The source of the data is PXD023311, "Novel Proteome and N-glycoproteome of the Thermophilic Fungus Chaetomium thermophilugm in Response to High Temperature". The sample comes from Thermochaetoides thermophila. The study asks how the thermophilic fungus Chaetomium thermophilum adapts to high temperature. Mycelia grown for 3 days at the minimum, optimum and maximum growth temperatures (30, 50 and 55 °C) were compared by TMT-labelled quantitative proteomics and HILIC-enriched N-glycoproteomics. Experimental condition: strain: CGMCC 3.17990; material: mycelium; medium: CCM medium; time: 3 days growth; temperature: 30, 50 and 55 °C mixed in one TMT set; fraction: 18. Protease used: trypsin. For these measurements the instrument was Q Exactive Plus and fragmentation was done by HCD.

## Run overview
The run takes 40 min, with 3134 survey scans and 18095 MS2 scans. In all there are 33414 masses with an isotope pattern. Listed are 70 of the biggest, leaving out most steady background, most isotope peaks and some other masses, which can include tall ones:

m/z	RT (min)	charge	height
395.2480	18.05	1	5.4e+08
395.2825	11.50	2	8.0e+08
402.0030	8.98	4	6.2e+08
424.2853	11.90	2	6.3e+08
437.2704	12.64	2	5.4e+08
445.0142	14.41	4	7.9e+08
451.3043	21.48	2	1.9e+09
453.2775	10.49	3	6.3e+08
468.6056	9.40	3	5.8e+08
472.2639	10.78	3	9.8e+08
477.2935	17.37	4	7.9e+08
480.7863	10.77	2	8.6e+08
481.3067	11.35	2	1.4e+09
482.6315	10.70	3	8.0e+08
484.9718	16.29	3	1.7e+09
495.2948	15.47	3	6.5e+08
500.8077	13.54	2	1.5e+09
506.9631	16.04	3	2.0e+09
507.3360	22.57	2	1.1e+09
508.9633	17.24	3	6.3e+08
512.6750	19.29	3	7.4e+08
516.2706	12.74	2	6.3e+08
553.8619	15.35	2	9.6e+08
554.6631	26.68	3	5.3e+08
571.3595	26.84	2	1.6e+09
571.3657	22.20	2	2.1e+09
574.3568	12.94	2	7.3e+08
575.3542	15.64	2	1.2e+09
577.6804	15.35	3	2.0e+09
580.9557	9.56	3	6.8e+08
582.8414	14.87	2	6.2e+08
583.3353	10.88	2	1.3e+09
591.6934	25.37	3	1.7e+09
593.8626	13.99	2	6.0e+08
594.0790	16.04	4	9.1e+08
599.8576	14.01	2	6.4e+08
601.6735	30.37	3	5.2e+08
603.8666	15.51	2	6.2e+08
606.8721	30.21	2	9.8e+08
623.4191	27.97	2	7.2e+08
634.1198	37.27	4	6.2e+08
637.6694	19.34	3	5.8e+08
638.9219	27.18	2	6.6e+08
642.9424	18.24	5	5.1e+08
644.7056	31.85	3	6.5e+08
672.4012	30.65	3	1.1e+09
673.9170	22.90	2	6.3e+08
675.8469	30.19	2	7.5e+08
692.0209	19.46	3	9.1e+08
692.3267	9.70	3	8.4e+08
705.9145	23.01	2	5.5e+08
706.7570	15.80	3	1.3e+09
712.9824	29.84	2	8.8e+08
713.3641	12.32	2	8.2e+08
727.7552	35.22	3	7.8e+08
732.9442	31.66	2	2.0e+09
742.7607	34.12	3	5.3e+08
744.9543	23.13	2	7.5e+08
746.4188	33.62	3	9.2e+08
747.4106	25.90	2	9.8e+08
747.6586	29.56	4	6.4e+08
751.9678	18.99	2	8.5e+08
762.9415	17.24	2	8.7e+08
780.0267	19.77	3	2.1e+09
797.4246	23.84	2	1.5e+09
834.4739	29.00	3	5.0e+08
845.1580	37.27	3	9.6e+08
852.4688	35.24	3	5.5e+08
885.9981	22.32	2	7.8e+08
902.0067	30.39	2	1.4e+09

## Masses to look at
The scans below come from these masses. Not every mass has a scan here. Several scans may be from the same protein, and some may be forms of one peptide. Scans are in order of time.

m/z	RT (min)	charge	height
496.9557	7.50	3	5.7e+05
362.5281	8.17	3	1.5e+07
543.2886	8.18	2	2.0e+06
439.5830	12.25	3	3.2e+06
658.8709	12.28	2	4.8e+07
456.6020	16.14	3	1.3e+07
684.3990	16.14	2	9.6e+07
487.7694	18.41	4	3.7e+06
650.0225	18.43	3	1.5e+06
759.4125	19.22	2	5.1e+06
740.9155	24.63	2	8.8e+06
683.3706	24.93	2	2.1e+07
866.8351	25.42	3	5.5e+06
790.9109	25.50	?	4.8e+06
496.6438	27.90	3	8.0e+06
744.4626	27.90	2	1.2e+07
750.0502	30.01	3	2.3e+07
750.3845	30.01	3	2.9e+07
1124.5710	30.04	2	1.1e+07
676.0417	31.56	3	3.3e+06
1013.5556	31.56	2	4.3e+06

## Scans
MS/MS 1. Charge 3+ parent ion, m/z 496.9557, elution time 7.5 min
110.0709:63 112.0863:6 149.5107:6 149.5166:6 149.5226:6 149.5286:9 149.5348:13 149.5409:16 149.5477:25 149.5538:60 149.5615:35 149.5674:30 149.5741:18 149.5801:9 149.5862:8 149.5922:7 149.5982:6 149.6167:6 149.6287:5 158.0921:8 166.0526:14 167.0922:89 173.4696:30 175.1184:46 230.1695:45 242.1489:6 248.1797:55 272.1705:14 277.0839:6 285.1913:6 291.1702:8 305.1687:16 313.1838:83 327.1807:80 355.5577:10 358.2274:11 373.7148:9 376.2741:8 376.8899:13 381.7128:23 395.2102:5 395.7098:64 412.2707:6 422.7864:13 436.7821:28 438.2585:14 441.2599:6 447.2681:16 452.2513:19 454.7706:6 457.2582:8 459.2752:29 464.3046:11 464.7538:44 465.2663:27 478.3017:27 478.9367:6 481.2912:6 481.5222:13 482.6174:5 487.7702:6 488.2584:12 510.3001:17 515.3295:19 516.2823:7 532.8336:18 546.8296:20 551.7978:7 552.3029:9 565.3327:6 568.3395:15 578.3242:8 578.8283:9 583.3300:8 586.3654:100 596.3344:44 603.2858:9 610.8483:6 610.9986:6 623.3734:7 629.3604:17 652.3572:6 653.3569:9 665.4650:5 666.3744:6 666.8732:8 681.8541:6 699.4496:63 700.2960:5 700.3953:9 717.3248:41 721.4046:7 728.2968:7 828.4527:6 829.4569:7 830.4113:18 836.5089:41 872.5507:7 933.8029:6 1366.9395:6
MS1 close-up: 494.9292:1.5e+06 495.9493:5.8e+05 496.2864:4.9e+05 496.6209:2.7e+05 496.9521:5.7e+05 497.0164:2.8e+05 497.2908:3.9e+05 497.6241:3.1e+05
Putative peptide: [+229.1629]-QTHH[+57.0215]IAGAIVR
Confidence in the match: 0.60
Other contenders: [+229.1629]-QTH[+57.0215]HIAGAIVR, probability 0.15
Protein: argininosuccinate lyase (CTHT_0047460, G0S9W9, Chaetomium thermophilum), if the peptide is right
Identified fragments (best match):
586.3654  y6
313.1838  internal-IAGA
395.7098  b4++
110.0709  immonium H
699.4496  y7
175.1184  y1
230.1695  whole tag
596.3344  b3
459.2752  b2
515.3295  y5
452.2513  b5++
447.2681  y8++
568.3395  a3
358.2274  b1
578.3242  b3-H2O
158.0921  y1-NH3
516.2823  b7++
551.7978  b8++
112.0863  immonium R-NH3
487.7702  b6++
441.2599  b2-H2O
242.1489  internal-IAG

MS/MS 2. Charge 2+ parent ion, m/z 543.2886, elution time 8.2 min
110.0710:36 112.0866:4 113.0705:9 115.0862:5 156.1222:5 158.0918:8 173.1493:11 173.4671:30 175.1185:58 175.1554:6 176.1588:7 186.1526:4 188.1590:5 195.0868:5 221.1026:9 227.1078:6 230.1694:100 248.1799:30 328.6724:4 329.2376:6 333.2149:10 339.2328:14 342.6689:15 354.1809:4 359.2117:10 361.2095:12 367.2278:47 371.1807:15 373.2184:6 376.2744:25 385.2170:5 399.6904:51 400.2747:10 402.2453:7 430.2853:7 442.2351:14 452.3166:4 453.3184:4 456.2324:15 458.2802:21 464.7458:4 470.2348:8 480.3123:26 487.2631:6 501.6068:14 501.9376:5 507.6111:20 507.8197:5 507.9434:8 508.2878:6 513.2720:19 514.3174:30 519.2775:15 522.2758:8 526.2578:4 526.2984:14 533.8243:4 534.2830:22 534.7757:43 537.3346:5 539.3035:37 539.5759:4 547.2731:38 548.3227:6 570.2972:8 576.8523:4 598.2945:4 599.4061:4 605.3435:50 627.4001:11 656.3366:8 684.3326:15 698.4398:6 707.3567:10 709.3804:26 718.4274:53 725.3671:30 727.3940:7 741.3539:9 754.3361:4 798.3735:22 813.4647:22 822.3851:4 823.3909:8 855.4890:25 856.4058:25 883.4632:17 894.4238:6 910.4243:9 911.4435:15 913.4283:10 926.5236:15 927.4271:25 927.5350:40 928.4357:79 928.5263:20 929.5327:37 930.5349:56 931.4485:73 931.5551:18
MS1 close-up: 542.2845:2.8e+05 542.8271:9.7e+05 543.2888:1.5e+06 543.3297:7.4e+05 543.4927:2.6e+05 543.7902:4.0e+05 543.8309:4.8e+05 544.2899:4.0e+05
Putative peptide: [+229.1629]-MGEHGGLR
Confidence in the match: 0.99
Protein: Protein YIP (CTHT_0044610, G0S955, Chaetomium thermophilum)
Identified fragments:
230.1694  whole tag
175.1185  y1
399.6904  b6++
534.7757  parent-NH3++
547.2731  b3
539.3035  y5
110.0710  immonium H
725.3671  y7
534.2830  parent-H2O++
798.3735  b6
684.3326  b4
371.1807  b5++
342.6689  b4++
456.2324  b7++
519.2775  a3
361.2095  b1
707.3567  y7-H2O
333.2149  a1
741.3539  b5
522.2758  y5-NH3
158.0918  y1-NH3
656.3366  a4
402.2453  y4
385.2170  y4-NH3
112.0866  immonium R-NH3
354.1809  y7-H2O++

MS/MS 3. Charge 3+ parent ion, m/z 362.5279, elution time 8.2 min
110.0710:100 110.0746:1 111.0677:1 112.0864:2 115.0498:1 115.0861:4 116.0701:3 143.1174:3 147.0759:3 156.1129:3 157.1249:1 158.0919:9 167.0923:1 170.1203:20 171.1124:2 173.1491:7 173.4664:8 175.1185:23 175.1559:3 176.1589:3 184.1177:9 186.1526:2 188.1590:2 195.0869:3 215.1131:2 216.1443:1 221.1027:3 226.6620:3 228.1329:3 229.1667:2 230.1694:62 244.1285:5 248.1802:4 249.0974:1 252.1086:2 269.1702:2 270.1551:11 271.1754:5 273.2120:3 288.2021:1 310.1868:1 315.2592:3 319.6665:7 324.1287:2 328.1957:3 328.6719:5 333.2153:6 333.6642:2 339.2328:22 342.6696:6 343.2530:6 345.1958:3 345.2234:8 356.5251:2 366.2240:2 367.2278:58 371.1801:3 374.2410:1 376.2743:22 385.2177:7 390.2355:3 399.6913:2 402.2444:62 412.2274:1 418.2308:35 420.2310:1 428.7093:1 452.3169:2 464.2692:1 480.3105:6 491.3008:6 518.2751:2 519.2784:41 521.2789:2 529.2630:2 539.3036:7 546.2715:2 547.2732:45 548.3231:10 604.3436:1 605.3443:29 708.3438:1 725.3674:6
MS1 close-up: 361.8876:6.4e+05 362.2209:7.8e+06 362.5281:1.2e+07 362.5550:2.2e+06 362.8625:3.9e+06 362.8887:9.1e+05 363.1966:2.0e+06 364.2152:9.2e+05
Same neutral mass as scan 2, at another charge and at about the same time. The peaks in common include scan 2's b3, b4++, b5++, b6++, y1, y4, y5 and y7.
Putative peptide: [+229.1629]-MGEHGGLR
Confidence in the match: 0.99
Protein: Protein YIP (CTHT_0044610, G0S955, Chaetomium thermophilum)
Identified fragments:
110.0710  immonium H
402.2444  y4
230.1694  whole tag
547.2732  b3
519.2784  a3
418.2308  b2
175.1185  y1
270.1551  y5++
158.0919  y1-NH3
345.2234  y3
539.3036  y5
385.2177  y4-NH3
725.3674  y7
333.2153  a1
342.6696  b4++
271.1754  y2-NH3
195.0869  internal-HG
328.1957  y3-NH3
228.1329  internal-GGL
390.2355  a2
143.1174  internal-GL-CO
371.1801  b5++
112.0864  immonium R-NH3
399.6913  b6++
171.1124  internal-GL
333.6642  b4-H2O++
252.1086  internal-HGG
356.5251  parent-H2O+++
324.1287  internal-GEH
529.2630  b3-H2O
288.2021  y2
167.0923  internal-HG-CO
115.0498  internal-GG
708.3438  y7-NH3

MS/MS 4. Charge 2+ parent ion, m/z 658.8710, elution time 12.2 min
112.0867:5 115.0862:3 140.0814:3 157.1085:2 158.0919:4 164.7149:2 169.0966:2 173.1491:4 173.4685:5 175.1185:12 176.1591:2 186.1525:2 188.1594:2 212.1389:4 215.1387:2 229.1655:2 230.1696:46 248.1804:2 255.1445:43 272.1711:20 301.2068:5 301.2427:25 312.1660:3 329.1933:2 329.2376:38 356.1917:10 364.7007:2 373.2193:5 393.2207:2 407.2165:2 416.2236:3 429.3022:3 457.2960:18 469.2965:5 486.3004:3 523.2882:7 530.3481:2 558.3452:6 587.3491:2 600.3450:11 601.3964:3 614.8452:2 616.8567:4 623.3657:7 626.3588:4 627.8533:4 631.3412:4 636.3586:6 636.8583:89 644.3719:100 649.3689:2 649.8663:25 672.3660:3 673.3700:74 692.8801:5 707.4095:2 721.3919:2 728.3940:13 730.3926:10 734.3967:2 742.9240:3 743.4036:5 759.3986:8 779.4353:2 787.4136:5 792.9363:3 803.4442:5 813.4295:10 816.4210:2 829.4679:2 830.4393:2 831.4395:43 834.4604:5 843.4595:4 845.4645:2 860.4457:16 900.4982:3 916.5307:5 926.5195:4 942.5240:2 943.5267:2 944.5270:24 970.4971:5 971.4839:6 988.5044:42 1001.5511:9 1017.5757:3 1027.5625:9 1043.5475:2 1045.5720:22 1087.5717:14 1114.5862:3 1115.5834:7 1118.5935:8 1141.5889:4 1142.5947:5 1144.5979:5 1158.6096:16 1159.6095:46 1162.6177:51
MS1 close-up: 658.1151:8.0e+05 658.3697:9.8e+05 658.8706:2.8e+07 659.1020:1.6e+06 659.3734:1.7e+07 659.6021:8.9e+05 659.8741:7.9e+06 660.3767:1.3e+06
Putative peptide: [+229.1629]-VQTDGTITPR
Confidence in the match: 0.99
Protein: DNA-directed RNA polymerase RBP11-like dimerisation domain-containing protein (CTHT_0061440, G0SFB3, Chaetomium thermophilum)
Identified fragments:
644.3719  y6
673.3700  b4
230.1696  whole tag
255.1445  y2-NH3
831.4395  b6
988.5044  y9
329.2376  b1
301.2427  a1
649.8663  parent-H2O++
944.5270  b7
1045.5720  b8
272.1711  y2
457.2960  b2
860.4457  y8
175.1185  y1
730.3926  b5
356.1917  y3-NH3
813.4295  b6-H2O
1027.5625  b8-H2O
759.3986  y7
558.3452  b3
971.4839  y9-NH3
373.2193  y3
970.4971  y9-H2O
803.4442  a6
112.0867  immonium R-NH3
916.5307  a7
626.3588  y6-H2O
926.5195  b7-H2O
158.0919  y1-NH3
486.3004  y4
429.3022  a2
1017.5757  a8
530.3481  a3
215.1387  internal-TI
587.3491  y5
157.1085  y1-H2O

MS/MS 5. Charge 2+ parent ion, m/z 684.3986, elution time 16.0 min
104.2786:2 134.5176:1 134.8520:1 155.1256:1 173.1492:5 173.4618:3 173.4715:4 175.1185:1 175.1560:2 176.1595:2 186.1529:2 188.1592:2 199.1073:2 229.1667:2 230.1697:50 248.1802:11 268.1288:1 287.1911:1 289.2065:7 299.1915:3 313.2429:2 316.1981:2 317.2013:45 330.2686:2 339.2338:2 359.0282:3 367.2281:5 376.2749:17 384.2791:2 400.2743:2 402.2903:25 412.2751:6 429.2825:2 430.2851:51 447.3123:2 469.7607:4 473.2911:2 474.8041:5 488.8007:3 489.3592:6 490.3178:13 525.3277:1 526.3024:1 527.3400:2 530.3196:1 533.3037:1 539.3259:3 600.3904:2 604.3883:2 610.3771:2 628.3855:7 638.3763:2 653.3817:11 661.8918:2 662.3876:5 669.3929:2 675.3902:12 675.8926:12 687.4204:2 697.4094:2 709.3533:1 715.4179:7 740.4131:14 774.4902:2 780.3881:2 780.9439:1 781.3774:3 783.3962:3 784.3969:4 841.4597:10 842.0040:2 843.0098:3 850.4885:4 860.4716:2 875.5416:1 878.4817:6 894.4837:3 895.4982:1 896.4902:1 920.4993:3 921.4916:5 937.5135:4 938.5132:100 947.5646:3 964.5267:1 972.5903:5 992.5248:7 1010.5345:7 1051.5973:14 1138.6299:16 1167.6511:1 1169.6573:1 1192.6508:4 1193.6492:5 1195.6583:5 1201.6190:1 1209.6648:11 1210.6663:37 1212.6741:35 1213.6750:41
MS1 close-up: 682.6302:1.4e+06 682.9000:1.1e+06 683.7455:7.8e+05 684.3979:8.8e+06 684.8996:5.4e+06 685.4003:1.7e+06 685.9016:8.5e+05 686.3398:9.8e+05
Putative peptide: [+229.1629]-SLPTSYNK[+229.1629]
Confidence in the match: 0.99
Protein: argininosuccinate lyase (CTHT_0047460, G0S9W9, Chaetomium thermophilum)
Identified fragments:
938.5132  y6
430.2851  b2
230.1697  whole tag
317.2013  b1
402.2903  a2
376.2749  y1
740.4131  y4
1051.5973  y7
490.3178  y2
675.8926  parent-NH3++
675.3902  parent-H2O++
653.3817  y3
841.4597  y5
289.2065  a1
992.5248  b7
715.4179  b5
628.3855  b4
878.4817  b6
412.2751  b2-H2O
921.4916  y6-NH3
850.4885  a6
469.7607  y6++
920.4993  y6-H2O
199.1073  internal-PT
600.3904  a4
687.4204  a5
610.3771  b4-H2O
697.4094  b5-H2O
473.2911  y2-NH3
860.4716  b6-H2O
527.3400  b3
526.3024  y7++
964.5267  a7

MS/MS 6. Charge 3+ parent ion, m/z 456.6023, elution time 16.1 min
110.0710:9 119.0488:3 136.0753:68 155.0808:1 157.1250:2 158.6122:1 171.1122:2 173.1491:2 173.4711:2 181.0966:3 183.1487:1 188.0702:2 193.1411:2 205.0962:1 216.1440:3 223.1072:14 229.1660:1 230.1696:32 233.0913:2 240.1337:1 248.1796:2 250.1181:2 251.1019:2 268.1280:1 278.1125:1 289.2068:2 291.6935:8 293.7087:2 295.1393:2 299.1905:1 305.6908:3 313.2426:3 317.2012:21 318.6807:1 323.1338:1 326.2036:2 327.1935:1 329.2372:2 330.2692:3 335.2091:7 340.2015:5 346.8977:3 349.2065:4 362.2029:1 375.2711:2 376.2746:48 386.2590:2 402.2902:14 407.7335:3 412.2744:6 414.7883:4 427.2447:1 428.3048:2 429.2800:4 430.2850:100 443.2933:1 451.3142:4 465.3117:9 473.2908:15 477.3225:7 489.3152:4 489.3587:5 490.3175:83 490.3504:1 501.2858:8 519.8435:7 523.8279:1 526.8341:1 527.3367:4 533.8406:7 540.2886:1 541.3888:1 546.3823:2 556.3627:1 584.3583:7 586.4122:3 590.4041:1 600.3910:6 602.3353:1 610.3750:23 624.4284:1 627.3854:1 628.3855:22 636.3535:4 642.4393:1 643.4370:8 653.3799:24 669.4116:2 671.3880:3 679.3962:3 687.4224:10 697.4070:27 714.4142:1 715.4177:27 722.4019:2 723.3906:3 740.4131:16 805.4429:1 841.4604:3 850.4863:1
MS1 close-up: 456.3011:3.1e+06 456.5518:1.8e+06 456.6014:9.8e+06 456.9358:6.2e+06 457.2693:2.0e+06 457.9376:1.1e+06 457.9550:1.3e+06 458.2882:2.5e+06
The same neutral mass as scan 5, at another charge and at about the same time. Shared peaks include scan 5's b3, b4, b5, y1, y2, y3, y4 and y5.
Putative peptide: [+229.1629]-SLPTSYNK[+229.1629]
Confidence in the match: 0.99
Protein: argininosuccinate lyase (CTHT_0047460, G0S9W9, Chaetomium thermophilum)
Identified fragments:
430.2850  b2
490.3175  y2
136.0753  immonium Y
376.2746  y1
230.1696  whole tag
697.4070  b5-H2O
715.4177  b5
653.3799  y3
610.3750  b4-H2O
628.3855  b4
317.2012  b1
740.4131  y4
473.2908  y2-NH3
223.1072  internal-SY-CO
402.2902  a2
687.4224  a5
600.3910  a4
412.2744  b2-H2O
527.3367  b3
636.3535  y3-NH3
723.3906  y4-NH3
841.4604  y5
250.1181  internal-YN-CO
289.2068  a1
251.1019  internal-SY
233.0913  internal-SY-H2O
722.4019  y4-H2O
327.1935  y3++
278.1125  internal-YN
318.6807  y3-NH3++

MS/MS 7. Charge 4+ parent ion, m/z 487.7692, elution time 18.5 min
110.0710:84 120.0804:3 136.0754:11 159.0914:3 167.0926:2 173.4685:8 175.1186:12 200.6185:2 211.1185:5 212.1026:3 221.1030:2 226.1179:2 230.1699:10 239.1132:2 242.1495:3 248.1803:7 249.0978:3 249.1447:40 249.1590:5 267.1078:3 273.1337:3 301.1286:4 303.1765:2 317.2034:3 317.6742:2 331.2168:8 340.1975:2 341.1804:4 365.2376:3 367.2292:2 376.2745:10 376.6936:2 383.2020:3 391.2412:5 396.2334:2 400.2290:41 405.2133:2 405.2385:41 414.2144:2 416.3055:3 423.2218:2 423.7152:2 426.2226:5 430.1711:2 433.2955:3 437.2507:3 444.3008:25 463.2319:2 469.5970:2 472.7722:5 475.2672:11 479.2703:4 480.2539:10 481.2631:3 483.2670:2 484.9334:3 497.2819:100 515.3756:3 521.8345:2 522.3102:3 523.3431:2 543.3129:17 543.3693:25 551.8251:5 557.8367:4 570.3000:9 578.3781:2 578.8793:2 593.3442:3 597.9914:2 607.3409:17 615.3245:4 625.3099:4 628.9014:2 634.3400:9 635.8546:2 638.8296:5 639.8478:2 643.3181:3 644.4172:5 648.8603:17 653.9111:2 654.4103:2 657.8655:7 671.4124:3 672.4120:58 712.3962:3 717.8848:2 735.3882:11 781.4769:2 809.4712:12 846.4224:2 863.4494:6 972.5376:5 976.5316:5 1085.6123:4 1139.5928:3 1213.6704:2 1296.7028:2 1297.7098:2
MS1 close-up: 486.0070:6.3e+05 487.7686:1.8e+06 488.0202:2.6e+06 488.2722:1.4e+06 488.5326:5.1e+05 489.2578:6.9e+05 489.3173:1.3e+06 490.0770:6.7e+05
Putative peptide: [+229.1629]-TLVEHYLQTHPPQR
Confidence in the match: 0.99
Protein: NAD(P)-binding domain-containing protein (CTHT_0018810, G0S2X2, Chaetomium thermophilum)
Identified fragments:
497.2819  y4
110.0710  immonium H
672.4120  b4
400.2290  y3
405.2385  b5++
249.1447  y4++
444.3008  b2
543.3693  b3
648.8603  b9-H2O++
607.3409  b8++
543.3129  b7++
809.4712  b5
175.1186  y1
735.3882  y6
136.0754  immonium Y
480.2539  y4-NH3
230.1699  whole tag
570.3000  y9++
634.3400  y5
331.2168  b1
657.8655  b9++
863.4494  y7
972.5376  b6
638.8296  y10++
976.5316  y8
644.4172  a4
211.1185  internal-TH-CO
426.2226  y10+++
301.1286  internal-HY
479.2703  y4-H2O
1085.6123  b7
267.1078  internal-EH
1139.5928  y9
273.1337  internal-HY-CO
416.3055  a2
249.0978  internal-EH-H2O
242.1495  internal-LQ
383.2020  y3-NH3
515.3756  a3
303.1765  y2
317.6742  y5++
239.1132  internal-TH
396.2334  b5-H2O++
423.7152  y7-NH3++
1297.7098  b9-H2O isotope
483.2670  parent-H2O++++
1213.6704  b8
423.2218  y7-H2O++
200.6185  y3++
414.2144  internal-HYL
781.4769  a5
1296.7028  b9-H2O
226.1179  internal-PQ
430.1711  internal-EHY
717.8848  b10-NH3++
221.1030  internal-TH-H2O
405.2133  internal-YLQ
846.4224  y7-NH3

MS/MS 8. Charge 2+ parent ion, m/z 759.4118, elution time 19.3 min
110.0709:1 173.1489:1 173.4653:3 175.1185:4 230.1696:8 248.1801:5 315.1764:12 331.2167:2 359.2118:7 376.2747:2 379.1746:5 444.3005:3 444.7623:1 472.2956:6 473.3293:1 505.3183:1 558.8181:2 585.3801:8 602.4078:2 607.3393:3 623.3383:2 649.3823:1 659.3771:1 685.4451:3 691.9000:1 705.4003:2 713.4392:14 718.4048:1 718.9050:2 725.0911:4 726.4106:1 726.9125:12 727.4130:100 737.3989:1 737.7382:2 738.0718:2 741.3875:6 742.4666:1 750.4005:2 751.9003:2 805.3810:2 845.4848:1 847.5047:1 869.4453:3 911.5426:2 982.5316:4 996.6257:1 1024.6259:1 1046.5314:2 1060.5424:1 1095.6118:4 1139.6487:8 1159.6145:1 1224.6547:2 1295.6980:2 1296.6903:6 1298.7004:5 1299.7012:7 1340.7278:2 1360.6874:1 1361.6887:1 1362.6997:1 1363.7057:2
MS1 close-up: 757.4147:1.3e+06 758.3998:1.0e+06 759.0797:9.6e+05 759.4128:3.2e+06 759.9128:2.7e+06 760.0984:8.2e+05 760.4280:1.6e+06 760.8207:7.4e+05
Putative peptide: [+229.1629]-EILQPTIDGM[+15.9949]R
Confidence in the match: 0.99
Protein: Putative bifunctional purine biosynthetic protein (CTHT_0070180, G0SHI9, Chaetomium thermophilum)
Identified fragments:
727.4130  parent-CH4SO++
713.4392  b4
315.1764  y3-CH4SO
1139.6487  b8
585.3801  b3
230.1696  whole tag
359.2118  b1
741.3875  y7-CH4SO
472.2956  b2
379.1746  y3
175.1185  y1
982.5316  y9-CH4SO
1095.6118  y10-CH4SO
869.4453  y8-CH4SO
685.4451  a4
444.3005  a2
331.2167  a1
805.3810  y7
911.5426  b6
750.4005  parent-H2O++
1046.5314  y9
1024.6259  b7
1159.6145  y10
996.6257  a7

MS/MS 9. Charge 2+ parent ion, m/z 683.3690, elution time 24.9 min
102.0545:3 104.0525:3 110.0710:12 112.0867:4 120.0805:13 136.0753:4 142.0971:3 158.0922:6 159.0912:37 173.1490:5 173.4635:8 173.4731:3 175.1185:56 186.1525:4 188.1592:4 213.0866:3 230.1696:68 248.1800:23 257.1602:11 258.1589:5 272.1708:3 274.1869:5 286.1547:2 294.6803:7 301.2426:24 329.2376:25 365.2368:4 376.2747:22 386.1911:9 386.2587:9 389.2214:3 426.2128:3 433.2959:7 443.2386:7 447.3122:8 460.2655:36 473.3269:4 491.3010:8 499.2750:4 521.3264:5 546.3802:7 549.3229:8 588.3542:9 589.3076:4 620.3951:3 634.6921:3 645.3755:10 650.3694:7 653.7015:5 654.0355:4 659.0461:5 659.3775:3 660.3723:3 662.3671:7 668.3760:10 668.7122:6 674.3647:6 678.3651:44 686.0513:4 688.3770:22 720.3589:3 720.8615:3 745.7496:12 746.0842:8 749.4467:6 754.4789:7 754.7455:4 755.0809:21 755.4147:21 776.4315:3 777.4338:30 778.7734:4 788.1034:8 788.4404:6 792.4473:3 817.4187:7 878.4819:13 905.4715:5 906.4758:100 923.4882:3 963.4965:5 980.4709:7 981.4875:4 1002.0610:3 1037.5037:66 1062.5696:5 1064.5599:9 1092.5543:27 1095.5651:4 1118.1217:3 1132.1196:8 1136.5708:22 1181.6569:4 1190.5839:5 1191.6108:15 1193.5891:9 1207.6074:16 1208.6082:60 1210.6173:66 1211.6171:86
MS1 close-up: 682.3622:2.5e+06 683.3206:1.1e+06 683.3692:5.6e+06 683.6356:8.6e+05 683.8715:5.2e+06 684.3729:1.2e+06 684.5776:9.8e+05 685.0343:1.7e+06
Putative peptide: [+229.1629]-VGYEVEWVR
Confidence in the match: 0.99
Protein: Imidazole glycerol phosphate synthase hisHF (CTHT_0040360, G0S9Y8, Chaetomium thermophilum)
Identified fragments:
906.4758  b6
230.1696  whole tag
1037.5037  y8
175.1185  y1
678.3651  b4
159.0912  immonium W
460.2655  y3
777.4338  b5
1092.5543  b7
329.2376  b1
301.2426  a1
688.3770  y5
878.4819  a6
257.1602  y2-NH3
386.2587  b2
1064.5599  a7
549.3229  b3
443.2386  y3-NH3
650.3694  a4
817.4187  y6
158.0922  y1-NH3
674.3647  parent-H2O++
274.1869  y2
521.3264  a3
136.0753  immonium Y
112.0867  immonium R-NH3
589.3076  y4
102.0545  immonium E
286.1547  y4-H2O++

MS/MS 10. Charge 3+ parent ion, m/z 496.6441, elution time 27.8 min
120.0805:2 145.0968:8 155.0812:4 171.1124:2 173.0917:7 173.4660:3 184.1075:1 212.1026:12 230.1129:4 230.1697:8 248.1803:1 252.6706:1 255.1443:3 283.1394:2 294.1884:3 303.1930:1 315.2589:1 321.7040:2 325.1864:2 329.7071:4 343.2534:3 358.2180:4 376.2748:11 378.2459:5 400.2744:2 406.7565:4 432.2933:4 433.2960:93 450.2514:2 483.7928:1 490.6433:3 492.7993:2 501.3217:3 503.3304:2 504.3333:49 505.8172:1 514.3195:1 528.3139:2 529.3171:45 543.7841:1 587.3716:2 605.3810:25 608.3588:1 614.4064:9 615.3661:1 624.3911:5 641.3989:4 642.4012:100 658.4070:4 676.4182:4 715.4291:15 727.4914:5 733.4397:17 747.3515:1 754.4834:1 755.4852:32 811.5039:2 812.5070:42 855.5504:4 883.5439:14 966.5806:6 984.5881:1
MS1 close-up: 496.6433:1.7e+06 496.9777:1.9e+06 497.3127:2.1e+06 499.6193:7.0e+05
Putative peptide: [+229.1629]-LGELIGATAGK[+229.1629]
Confidence in the match: 0.99
Protein: argininosuccinate lyase (CTHT_0047460, G0S9W9, Chaetomium thermophilum)
Identified fragments:
642.4012  b4
433.2960  y2
504.3333  y3
529.3171  b3
812.5070  b6
755.4852  b5
605.3810  y4
733.4397  y6
715.4291  y6-H2O
883.5439  b7
212.1026  internal-GAT-H2O
376.2748  y1
614.4064  a4
230.1697  whole tag
145.0968  internal-AT-CO
173.0917  internal-AT
966.5806  b8-H2O
624.3911  b4-H2O
727.4914  a5
230.1129  internal-GAT
329.7071  y5-H2O++
676.4182  y5
658.4070  y5-H2O
155.0812  internal-AT-H2O
855.5504  a7
358.2180  y6-H2O++
343.2534  b1
501.3217  a3
490.6433  parent-H2O+++
294.1884  y4-H2O++
400.2744  b2
587.3716  y4-H2O
171.1124  internal-IG
315.2589  a1
252.6706  y3++
303.1930  y4++
984.5881  b8

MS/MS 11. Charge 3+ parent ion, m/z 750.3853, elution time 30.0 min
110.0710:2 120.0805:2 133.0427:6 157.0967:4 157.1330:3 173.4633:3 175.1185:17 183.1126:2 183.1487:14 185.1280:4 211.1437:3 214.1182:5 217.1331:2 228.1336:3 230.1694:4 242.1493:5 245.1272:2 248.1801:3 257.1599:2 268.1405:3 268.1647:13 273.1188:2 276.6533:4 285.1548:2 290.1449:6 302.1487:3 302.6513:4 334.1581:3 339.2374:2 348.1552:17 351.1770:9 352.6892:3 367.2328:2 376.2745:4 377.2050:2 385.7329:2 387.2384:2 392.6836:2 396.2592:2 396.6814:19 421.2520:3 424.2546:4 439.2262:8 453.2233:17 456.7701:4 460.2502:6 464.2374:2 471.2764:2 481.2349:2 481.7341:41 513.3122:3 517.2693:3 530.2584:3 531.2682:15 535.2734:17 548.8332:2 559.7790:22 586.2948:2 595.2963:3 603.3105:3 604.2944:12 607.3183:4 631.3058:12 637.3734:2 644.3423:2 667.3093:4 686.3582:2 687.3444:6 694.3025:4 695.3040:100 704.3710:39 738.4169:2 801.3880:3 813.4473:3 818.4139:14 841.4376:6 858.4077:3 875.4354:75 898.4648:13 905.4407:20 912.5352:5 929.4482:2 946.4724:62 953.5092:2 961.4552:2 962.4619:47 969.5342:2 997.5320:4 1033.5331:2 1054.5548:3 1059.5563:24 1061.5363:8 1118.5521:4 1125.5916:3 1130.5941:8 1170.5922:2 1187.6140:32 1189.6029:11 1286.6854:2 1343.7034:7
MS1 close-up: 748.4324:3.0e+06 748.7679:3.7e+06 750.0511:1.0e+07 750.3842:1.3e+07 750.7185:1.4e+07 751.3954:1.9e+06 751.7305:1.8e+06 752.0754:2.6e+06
Putative peptide: [+229.1629]-M[+15.9949]SAC[+57.0215]PLGVGALAGNPFGIDR as its M+1 isotope
Confidence in the match: 0.99
Protein: argininosuccinate lyase (CTHT_0047460, G0S9W9, Chaetomium thermophilum)
Identified fragments:
695.3040  b4
875.4354  y8
946.4724  y9
962.4619  b7
704.3710  y6
1187.6140  y12
1059.5563  y10
905.4407  b6
535.2734  b3
175.1185  y1
183.1487  internal-PL-CO
818.4139  y7
898.4648  b7-CH4SO
268.1647  internal-PLG
631.3058  b4-CH4SO
1130.5941  y11
1061.5363  b8
1343.7034  y14
460.2502  y4
687.3444  y6-NH3
841.4376  b6-CH4SO
133.0427  immonium C(cam)
290.1449  y2
214.1182  internal-GVG
242.1493  internal-GAL
667.3093  a4
230.1694  whole tag
607.3183  y5
997.5320  b8-CH4SO
424.2546  internal-PLGVG
1118.5521  b9
157.0967  internal-GV
185.1280  internal-AL
211.1437  internal-PL
858.4077  y8-NH3
801.3880  y7-NH3
1125.5916  b10-CH4SO
1054.5548  b9-CH4SO
302.1487  internal-PFG
352.6892  y6++
228.1336  internal-VGA
530.2584  internal-PFGID
157.1330  internal-AL-CO
377.2050  b1
217.1331  internal-PF-CO
273.1188  y2-NH3
1033.5331  a8
1286.6854  y13
929.4482  y9-NH3
285.1548  internal-GVGA
686.3582  y6-H2O
464.2374  b2
471.2764  b3-CH4SO
120.0805  immonium F
1170.5922  y12-NH3
245.1272  internal-PF
367.2328  internal-PLGV

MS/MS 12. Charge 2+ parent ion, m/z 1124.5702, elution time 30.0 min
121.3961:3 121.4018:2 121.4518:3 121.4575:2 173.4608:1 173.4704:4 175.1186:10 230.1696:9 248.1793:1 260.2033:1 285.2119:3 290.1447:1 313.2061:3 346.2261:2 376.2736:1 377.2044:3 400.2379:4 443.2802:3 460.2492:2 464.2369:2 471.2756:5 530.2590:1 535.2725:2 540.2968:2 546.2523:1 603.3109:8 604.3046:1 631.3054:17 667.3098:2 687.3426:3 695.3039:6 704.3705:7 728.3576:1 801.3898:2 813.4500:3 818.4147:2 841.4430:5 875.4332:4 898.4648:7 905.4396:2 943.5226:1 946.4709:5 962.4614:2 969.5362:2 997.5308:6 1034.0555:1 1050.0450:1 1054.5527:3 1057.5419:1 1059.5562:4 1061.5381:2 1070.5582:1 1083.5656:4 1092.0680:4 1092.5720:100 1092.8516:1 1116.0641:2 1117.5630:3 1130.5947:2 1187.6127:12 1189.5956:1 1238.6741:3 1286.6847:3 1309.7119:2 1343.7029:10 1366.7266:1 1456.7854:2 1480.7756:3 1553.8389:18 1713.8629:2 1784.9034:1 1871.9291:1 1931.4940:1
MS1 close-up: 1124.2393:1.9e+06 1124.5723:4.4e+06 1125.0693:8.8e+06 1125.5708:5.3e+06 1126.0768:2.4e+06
Putative peptide: [+229.1629]-M[+15.9949]SAC[+57.0215]PLGVGALAGNPFGIDR
Confidence in the match: 0.99
Protein: argininosuccinate lyase (CTHT_0047460, G0S9W9, Chaetomium thermophilum)
Identified fragments:
1092.5720  parent-CH4SO++
1553.8389  y16
631.3054  b4-CH4SO
1187.6127  y12
175.1186  y1
1343.7029  y14
230.1696  whole tag
704.3705  y6
898.4648  b7-CH4SO
997.5308  b8-CH4SO
695.3039  b4
841.4430  b6-CH4SO
471.2756  b3-CH4SO
946.4709  y9
400.2379  b2-CH4SO
875.4332  y8
1059.5562  y10
1286.6847  y13
1480.7756  b14-CH4SO
377.2044  b1
1238.6741  b11-CH4SO
1054.5527  b9-CH4SO
687.3426  y6-NH3
535.2725  b3
460.2492  y4
1713.8629  y17
905.4396  b6
667.3098  a4
1456.7854  y15
1116.0641  parent-NH3++
1061.5381  b8
1130.5947  y11
1309.7119  b12-CH4SO
801.3898  y7-NH3
464.2369  b2
962.4614  b7
818.4147  y7
530.2590  internal-PFGID
1784.9034  y18
1189.5956  b10
728.3576  b5-CH4SO
1366.7266  b13-CH4SO
1871.9291  y19
290.1447  y2

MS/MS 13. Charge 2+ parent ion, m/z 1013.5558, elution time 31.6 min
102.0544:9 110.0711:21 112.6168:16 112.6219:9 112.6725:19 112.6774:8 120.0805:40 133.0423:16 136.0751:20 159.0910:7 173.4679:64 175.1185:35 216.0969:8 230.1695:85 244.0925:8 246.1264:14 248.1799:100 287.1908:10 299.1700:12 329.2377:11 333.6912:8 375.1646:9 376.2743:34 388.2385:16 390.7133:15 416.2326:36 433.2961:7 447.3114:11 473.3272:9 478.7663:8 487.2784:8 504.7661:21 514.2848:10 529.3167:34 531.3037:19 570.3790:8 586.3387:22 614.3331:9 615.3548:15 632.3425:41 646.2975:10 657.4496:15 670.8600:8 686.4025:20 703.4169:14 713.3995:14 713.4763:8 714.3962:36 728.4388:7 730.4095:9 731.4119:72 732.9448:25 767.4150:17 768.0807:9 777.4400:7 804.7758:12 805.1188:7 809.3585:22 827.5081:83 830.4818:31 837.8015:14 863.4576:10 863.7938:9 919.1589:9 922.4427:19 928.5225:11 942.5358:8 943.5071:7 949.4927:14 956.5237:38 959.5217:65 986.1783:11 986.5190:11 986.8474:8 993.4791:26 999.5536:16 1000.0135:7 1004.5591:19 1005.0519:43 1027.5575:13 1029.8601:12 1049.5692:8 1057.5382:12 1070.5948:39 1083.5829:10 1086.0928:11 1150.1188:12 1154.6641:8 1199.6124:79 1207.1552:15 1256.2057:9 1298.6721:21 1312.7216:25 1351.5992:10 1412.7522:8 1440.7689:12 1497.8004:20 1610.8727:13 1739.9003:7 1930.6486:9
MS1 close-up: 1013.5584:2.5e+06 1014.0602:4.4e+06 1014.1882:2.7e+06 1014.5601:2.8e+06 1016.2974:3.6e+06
Putative peptide: [+229.1629]-GELGQLEAGDVLGQLAAR
Confidence in the match: 0.99
Protein: Uncharacterized protein (CTHT_0052170, G0SDL1, Chaetomium thermophilum)
Identified fragments:
230.1695  whole tag
827.5081  y8
1199.6124  b10
1005.0519  parent-NH3++
1070.5948  y11
956.5237  b7
714.3962  b5
416.2326  b2
175.1185  y1
529.3167  b3
1312.7216  y13
586.3387  b4
1298.6721  b11
1497.8004  y15
686.4025  a5
1004.5591  parent-H2O++
999.5536  y10
388.2385  a2
615.3548  y6
1610.8727  y16
1027.5575  b8
299.1700  internal-LGQ
1440.7689  y14
928.5225  a7
287.1908  b1
102.0544  immonium E
942.5358  y9
244.0925  internal-AGD
728.4388  y7

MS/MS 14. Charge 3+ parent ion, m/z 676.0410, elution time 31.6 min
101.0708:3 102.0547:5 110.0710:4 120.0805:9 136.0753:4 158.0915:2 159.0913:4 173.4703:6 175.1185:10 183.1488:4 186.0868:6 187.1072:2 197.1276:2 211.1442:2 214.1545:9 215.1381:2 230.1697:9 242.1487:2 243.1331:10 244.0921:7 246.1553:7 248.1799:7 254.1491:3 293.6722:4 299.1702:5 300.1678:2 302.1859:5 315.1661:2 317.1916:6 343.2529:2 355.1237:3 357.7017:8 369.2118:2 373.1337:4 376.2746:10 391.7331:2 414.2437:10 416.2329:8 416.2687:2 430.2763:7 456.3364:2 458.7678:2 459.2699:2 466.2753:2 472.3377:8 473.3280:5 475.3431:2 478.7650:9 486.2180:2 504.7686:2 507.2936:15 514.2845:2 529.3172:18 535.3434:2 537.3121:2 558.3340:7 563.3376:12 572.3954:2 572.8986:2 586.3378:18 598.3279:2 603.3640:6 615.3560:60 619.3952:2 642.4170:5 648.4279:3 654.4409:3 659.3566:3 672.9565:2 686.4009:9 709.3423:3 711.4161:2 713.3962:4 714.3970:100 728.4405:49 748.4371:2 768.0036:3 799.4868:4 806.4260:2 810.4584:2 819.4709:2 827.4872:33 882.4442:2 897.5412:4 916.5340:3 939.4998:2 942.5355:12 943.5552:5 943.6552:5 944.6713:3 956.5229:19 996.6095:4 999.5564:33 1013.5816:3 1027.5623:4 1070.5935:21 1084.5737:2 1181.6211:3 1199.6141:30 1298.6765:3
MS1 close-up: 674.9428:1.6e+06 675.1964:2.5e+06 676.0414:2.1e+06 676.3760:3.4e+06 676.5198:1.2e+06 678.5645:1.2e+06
Same neutral mass as scan 13, in a different charge state and at about the same time. The peaks in common include scan 13's b10, b11, y1, y6, y7, y9, y10 and y11.
Putative peptide: [+229.1629]-GELGQLEAGDVLGQLAAR
Confidence in the match: 0.99
Protein: Uncharacterized protein (CTHT_0052170, G0SDL1, Chaetomium thermophilum)
Identified fragments:
714.3970  b5
615.3560  y6
728.4405  y7
999.5564  y10
827.4872  b6
1199.6141  b10
1070.5935  y11
956.5229  b7
529.3172  b3
586.3378  b4
942.5355  y9
243.1331  internal-EL
175.1185  y1
686.4009  a5
230.1697  whole tag
214.1545  internal-QL-CO
416.2329  b2
558.3340  y5
430.2763  y4
246.1553  y2
244.0921  internal-AGD
317.1916  y3
186.0868  internal-GQ
102.0547  immonium E
299.1702  internal-LGQ
1027.5623  b8
799.4868  a6
373.1337  internal-EAGD
1298.6765  b11
101.0708  immonium Q
215.1381  internal-EL-CO
598.3279  y6-NH3
711.4161  y7-NH3
1084.5737  b9
810.4584  b6-NH3
242.1487  internal-QL
158.0915  y1-NH3
300.1678  y3-NH3
939.4998  b7-NH3

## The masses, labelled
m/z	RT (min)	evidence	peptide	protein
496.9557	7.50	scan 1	[+229.1629]-QTHH[+57.0215]IAGAIVR (uncertain)	argininosuccinate lyase (G0S9W9), if the peptide is right
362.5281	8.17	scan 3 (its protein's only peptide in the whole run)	[+229.1629]-MGEHGGLR	Protein YIP (G0S955) (rests on one peptide)
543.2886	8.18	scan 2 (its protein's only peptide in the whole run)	[+229.1629]-MGEHGGLR	Protein YIP (G0S955) (rests on one peptide)
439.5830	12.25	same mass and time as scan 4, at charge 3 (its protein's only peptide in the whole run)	[+229.1629]-VQTDGTITPR	DNA-directed RNA polymerase RBP11-like dimerisation domain-containing protein (G0SFB3) (rests on one peptide)
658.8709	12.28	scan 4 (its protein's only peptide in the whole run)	[+229.1629]-VQTDGTITPR	DNA-directed RNA polymerase RBP11-like dimerisation domain-containing protein (G0SFB3) (rests on one peptide)
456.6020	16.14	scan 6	[+229.1629]-SLPTSYNK[+229.1629]	argininosuccinate lyase (G0S9W9)
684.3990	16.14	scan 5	[+229.1629]-SLPTSYNK[+229.1629]	argininosuccinate lyase (G0S9W9)
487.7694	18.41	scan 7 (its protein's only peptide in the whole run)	[+229.1629]-TLVEHYLQTHPPQR	NAD(P)-binding domain-containing protein (G0S2X2) (rests on one peptide)
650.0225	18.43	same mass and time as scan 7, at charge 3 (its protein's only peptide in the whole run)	[+229.1629]-TLVEHYLQTHPPQR	NAD(P)-binding domain-containing protein (G0S2X2) (rests on one peptide)
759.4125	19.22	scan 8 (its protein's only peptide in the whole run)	[+229.1629]-EILQPTIDGM[+15.9949]R	Putative bifunctional purine biosynthetic protein (G0SHI9) (rests on one peptide)
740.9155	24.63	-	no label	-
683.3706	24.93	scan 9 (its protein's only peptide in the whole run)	[+229.1629]-VGYEVEWVR	Imidazole glycerol phosphate synthase hisHF (G0S9Y8) (rests on one peptide)
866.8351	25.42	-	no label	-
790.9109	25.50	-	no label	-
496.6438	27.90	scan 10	[+229.1629]-LGELIGATAGK[+229.1629]	argininosuccinate lyase (G0S9W9)
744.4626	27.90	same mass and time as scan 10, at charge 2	[+229.1629]-LGELIGATAGK[+229.1629]	argininosuccinate lyase (G0S9W9)
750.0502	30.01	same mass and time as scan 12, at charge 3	[+229.1629]-M[+15.9949]SAC[+57.0215]PLGVGALAGNPFGIDR	argininosuccinate lyase (G0S9W9)
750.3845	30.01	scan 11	[+229.1629]-M[+15.9949]SAC[+57.0215]PLGVGALAGNPFGIDR as its M+1 isotope	argininosuccinate lyase (G0S9W9)
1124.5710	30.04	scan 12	[+229.1629]-M[+15.9949]SAC[+57.0215]PLGVGALAGNPFGIDR	argininosuccinate lyase (G0S9W9)
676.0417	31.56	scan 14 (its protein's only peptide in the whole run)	[+229.1629]-GELGQLEAGDVLGQLAAR	Uncharacterized protein (G0SDL1) (rests on one peptide)
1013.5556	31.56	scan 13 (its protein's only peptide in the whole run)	[+229.1629]-GELGQLEAGDVLGQLAAR	Uncharacterized protein (G0SDL1) (rests on one peptide)

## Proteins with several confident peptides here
- Scans 5, 6, 10, 11 and 12: 3 peptides of argininosuccinate lyase (CTHT_0047460, G0S9W9, Chaetomium thermophilum). These scans cover residues 103-113, 201-220 and 323-330 of its 471 residues. Scan 1 may belong here too.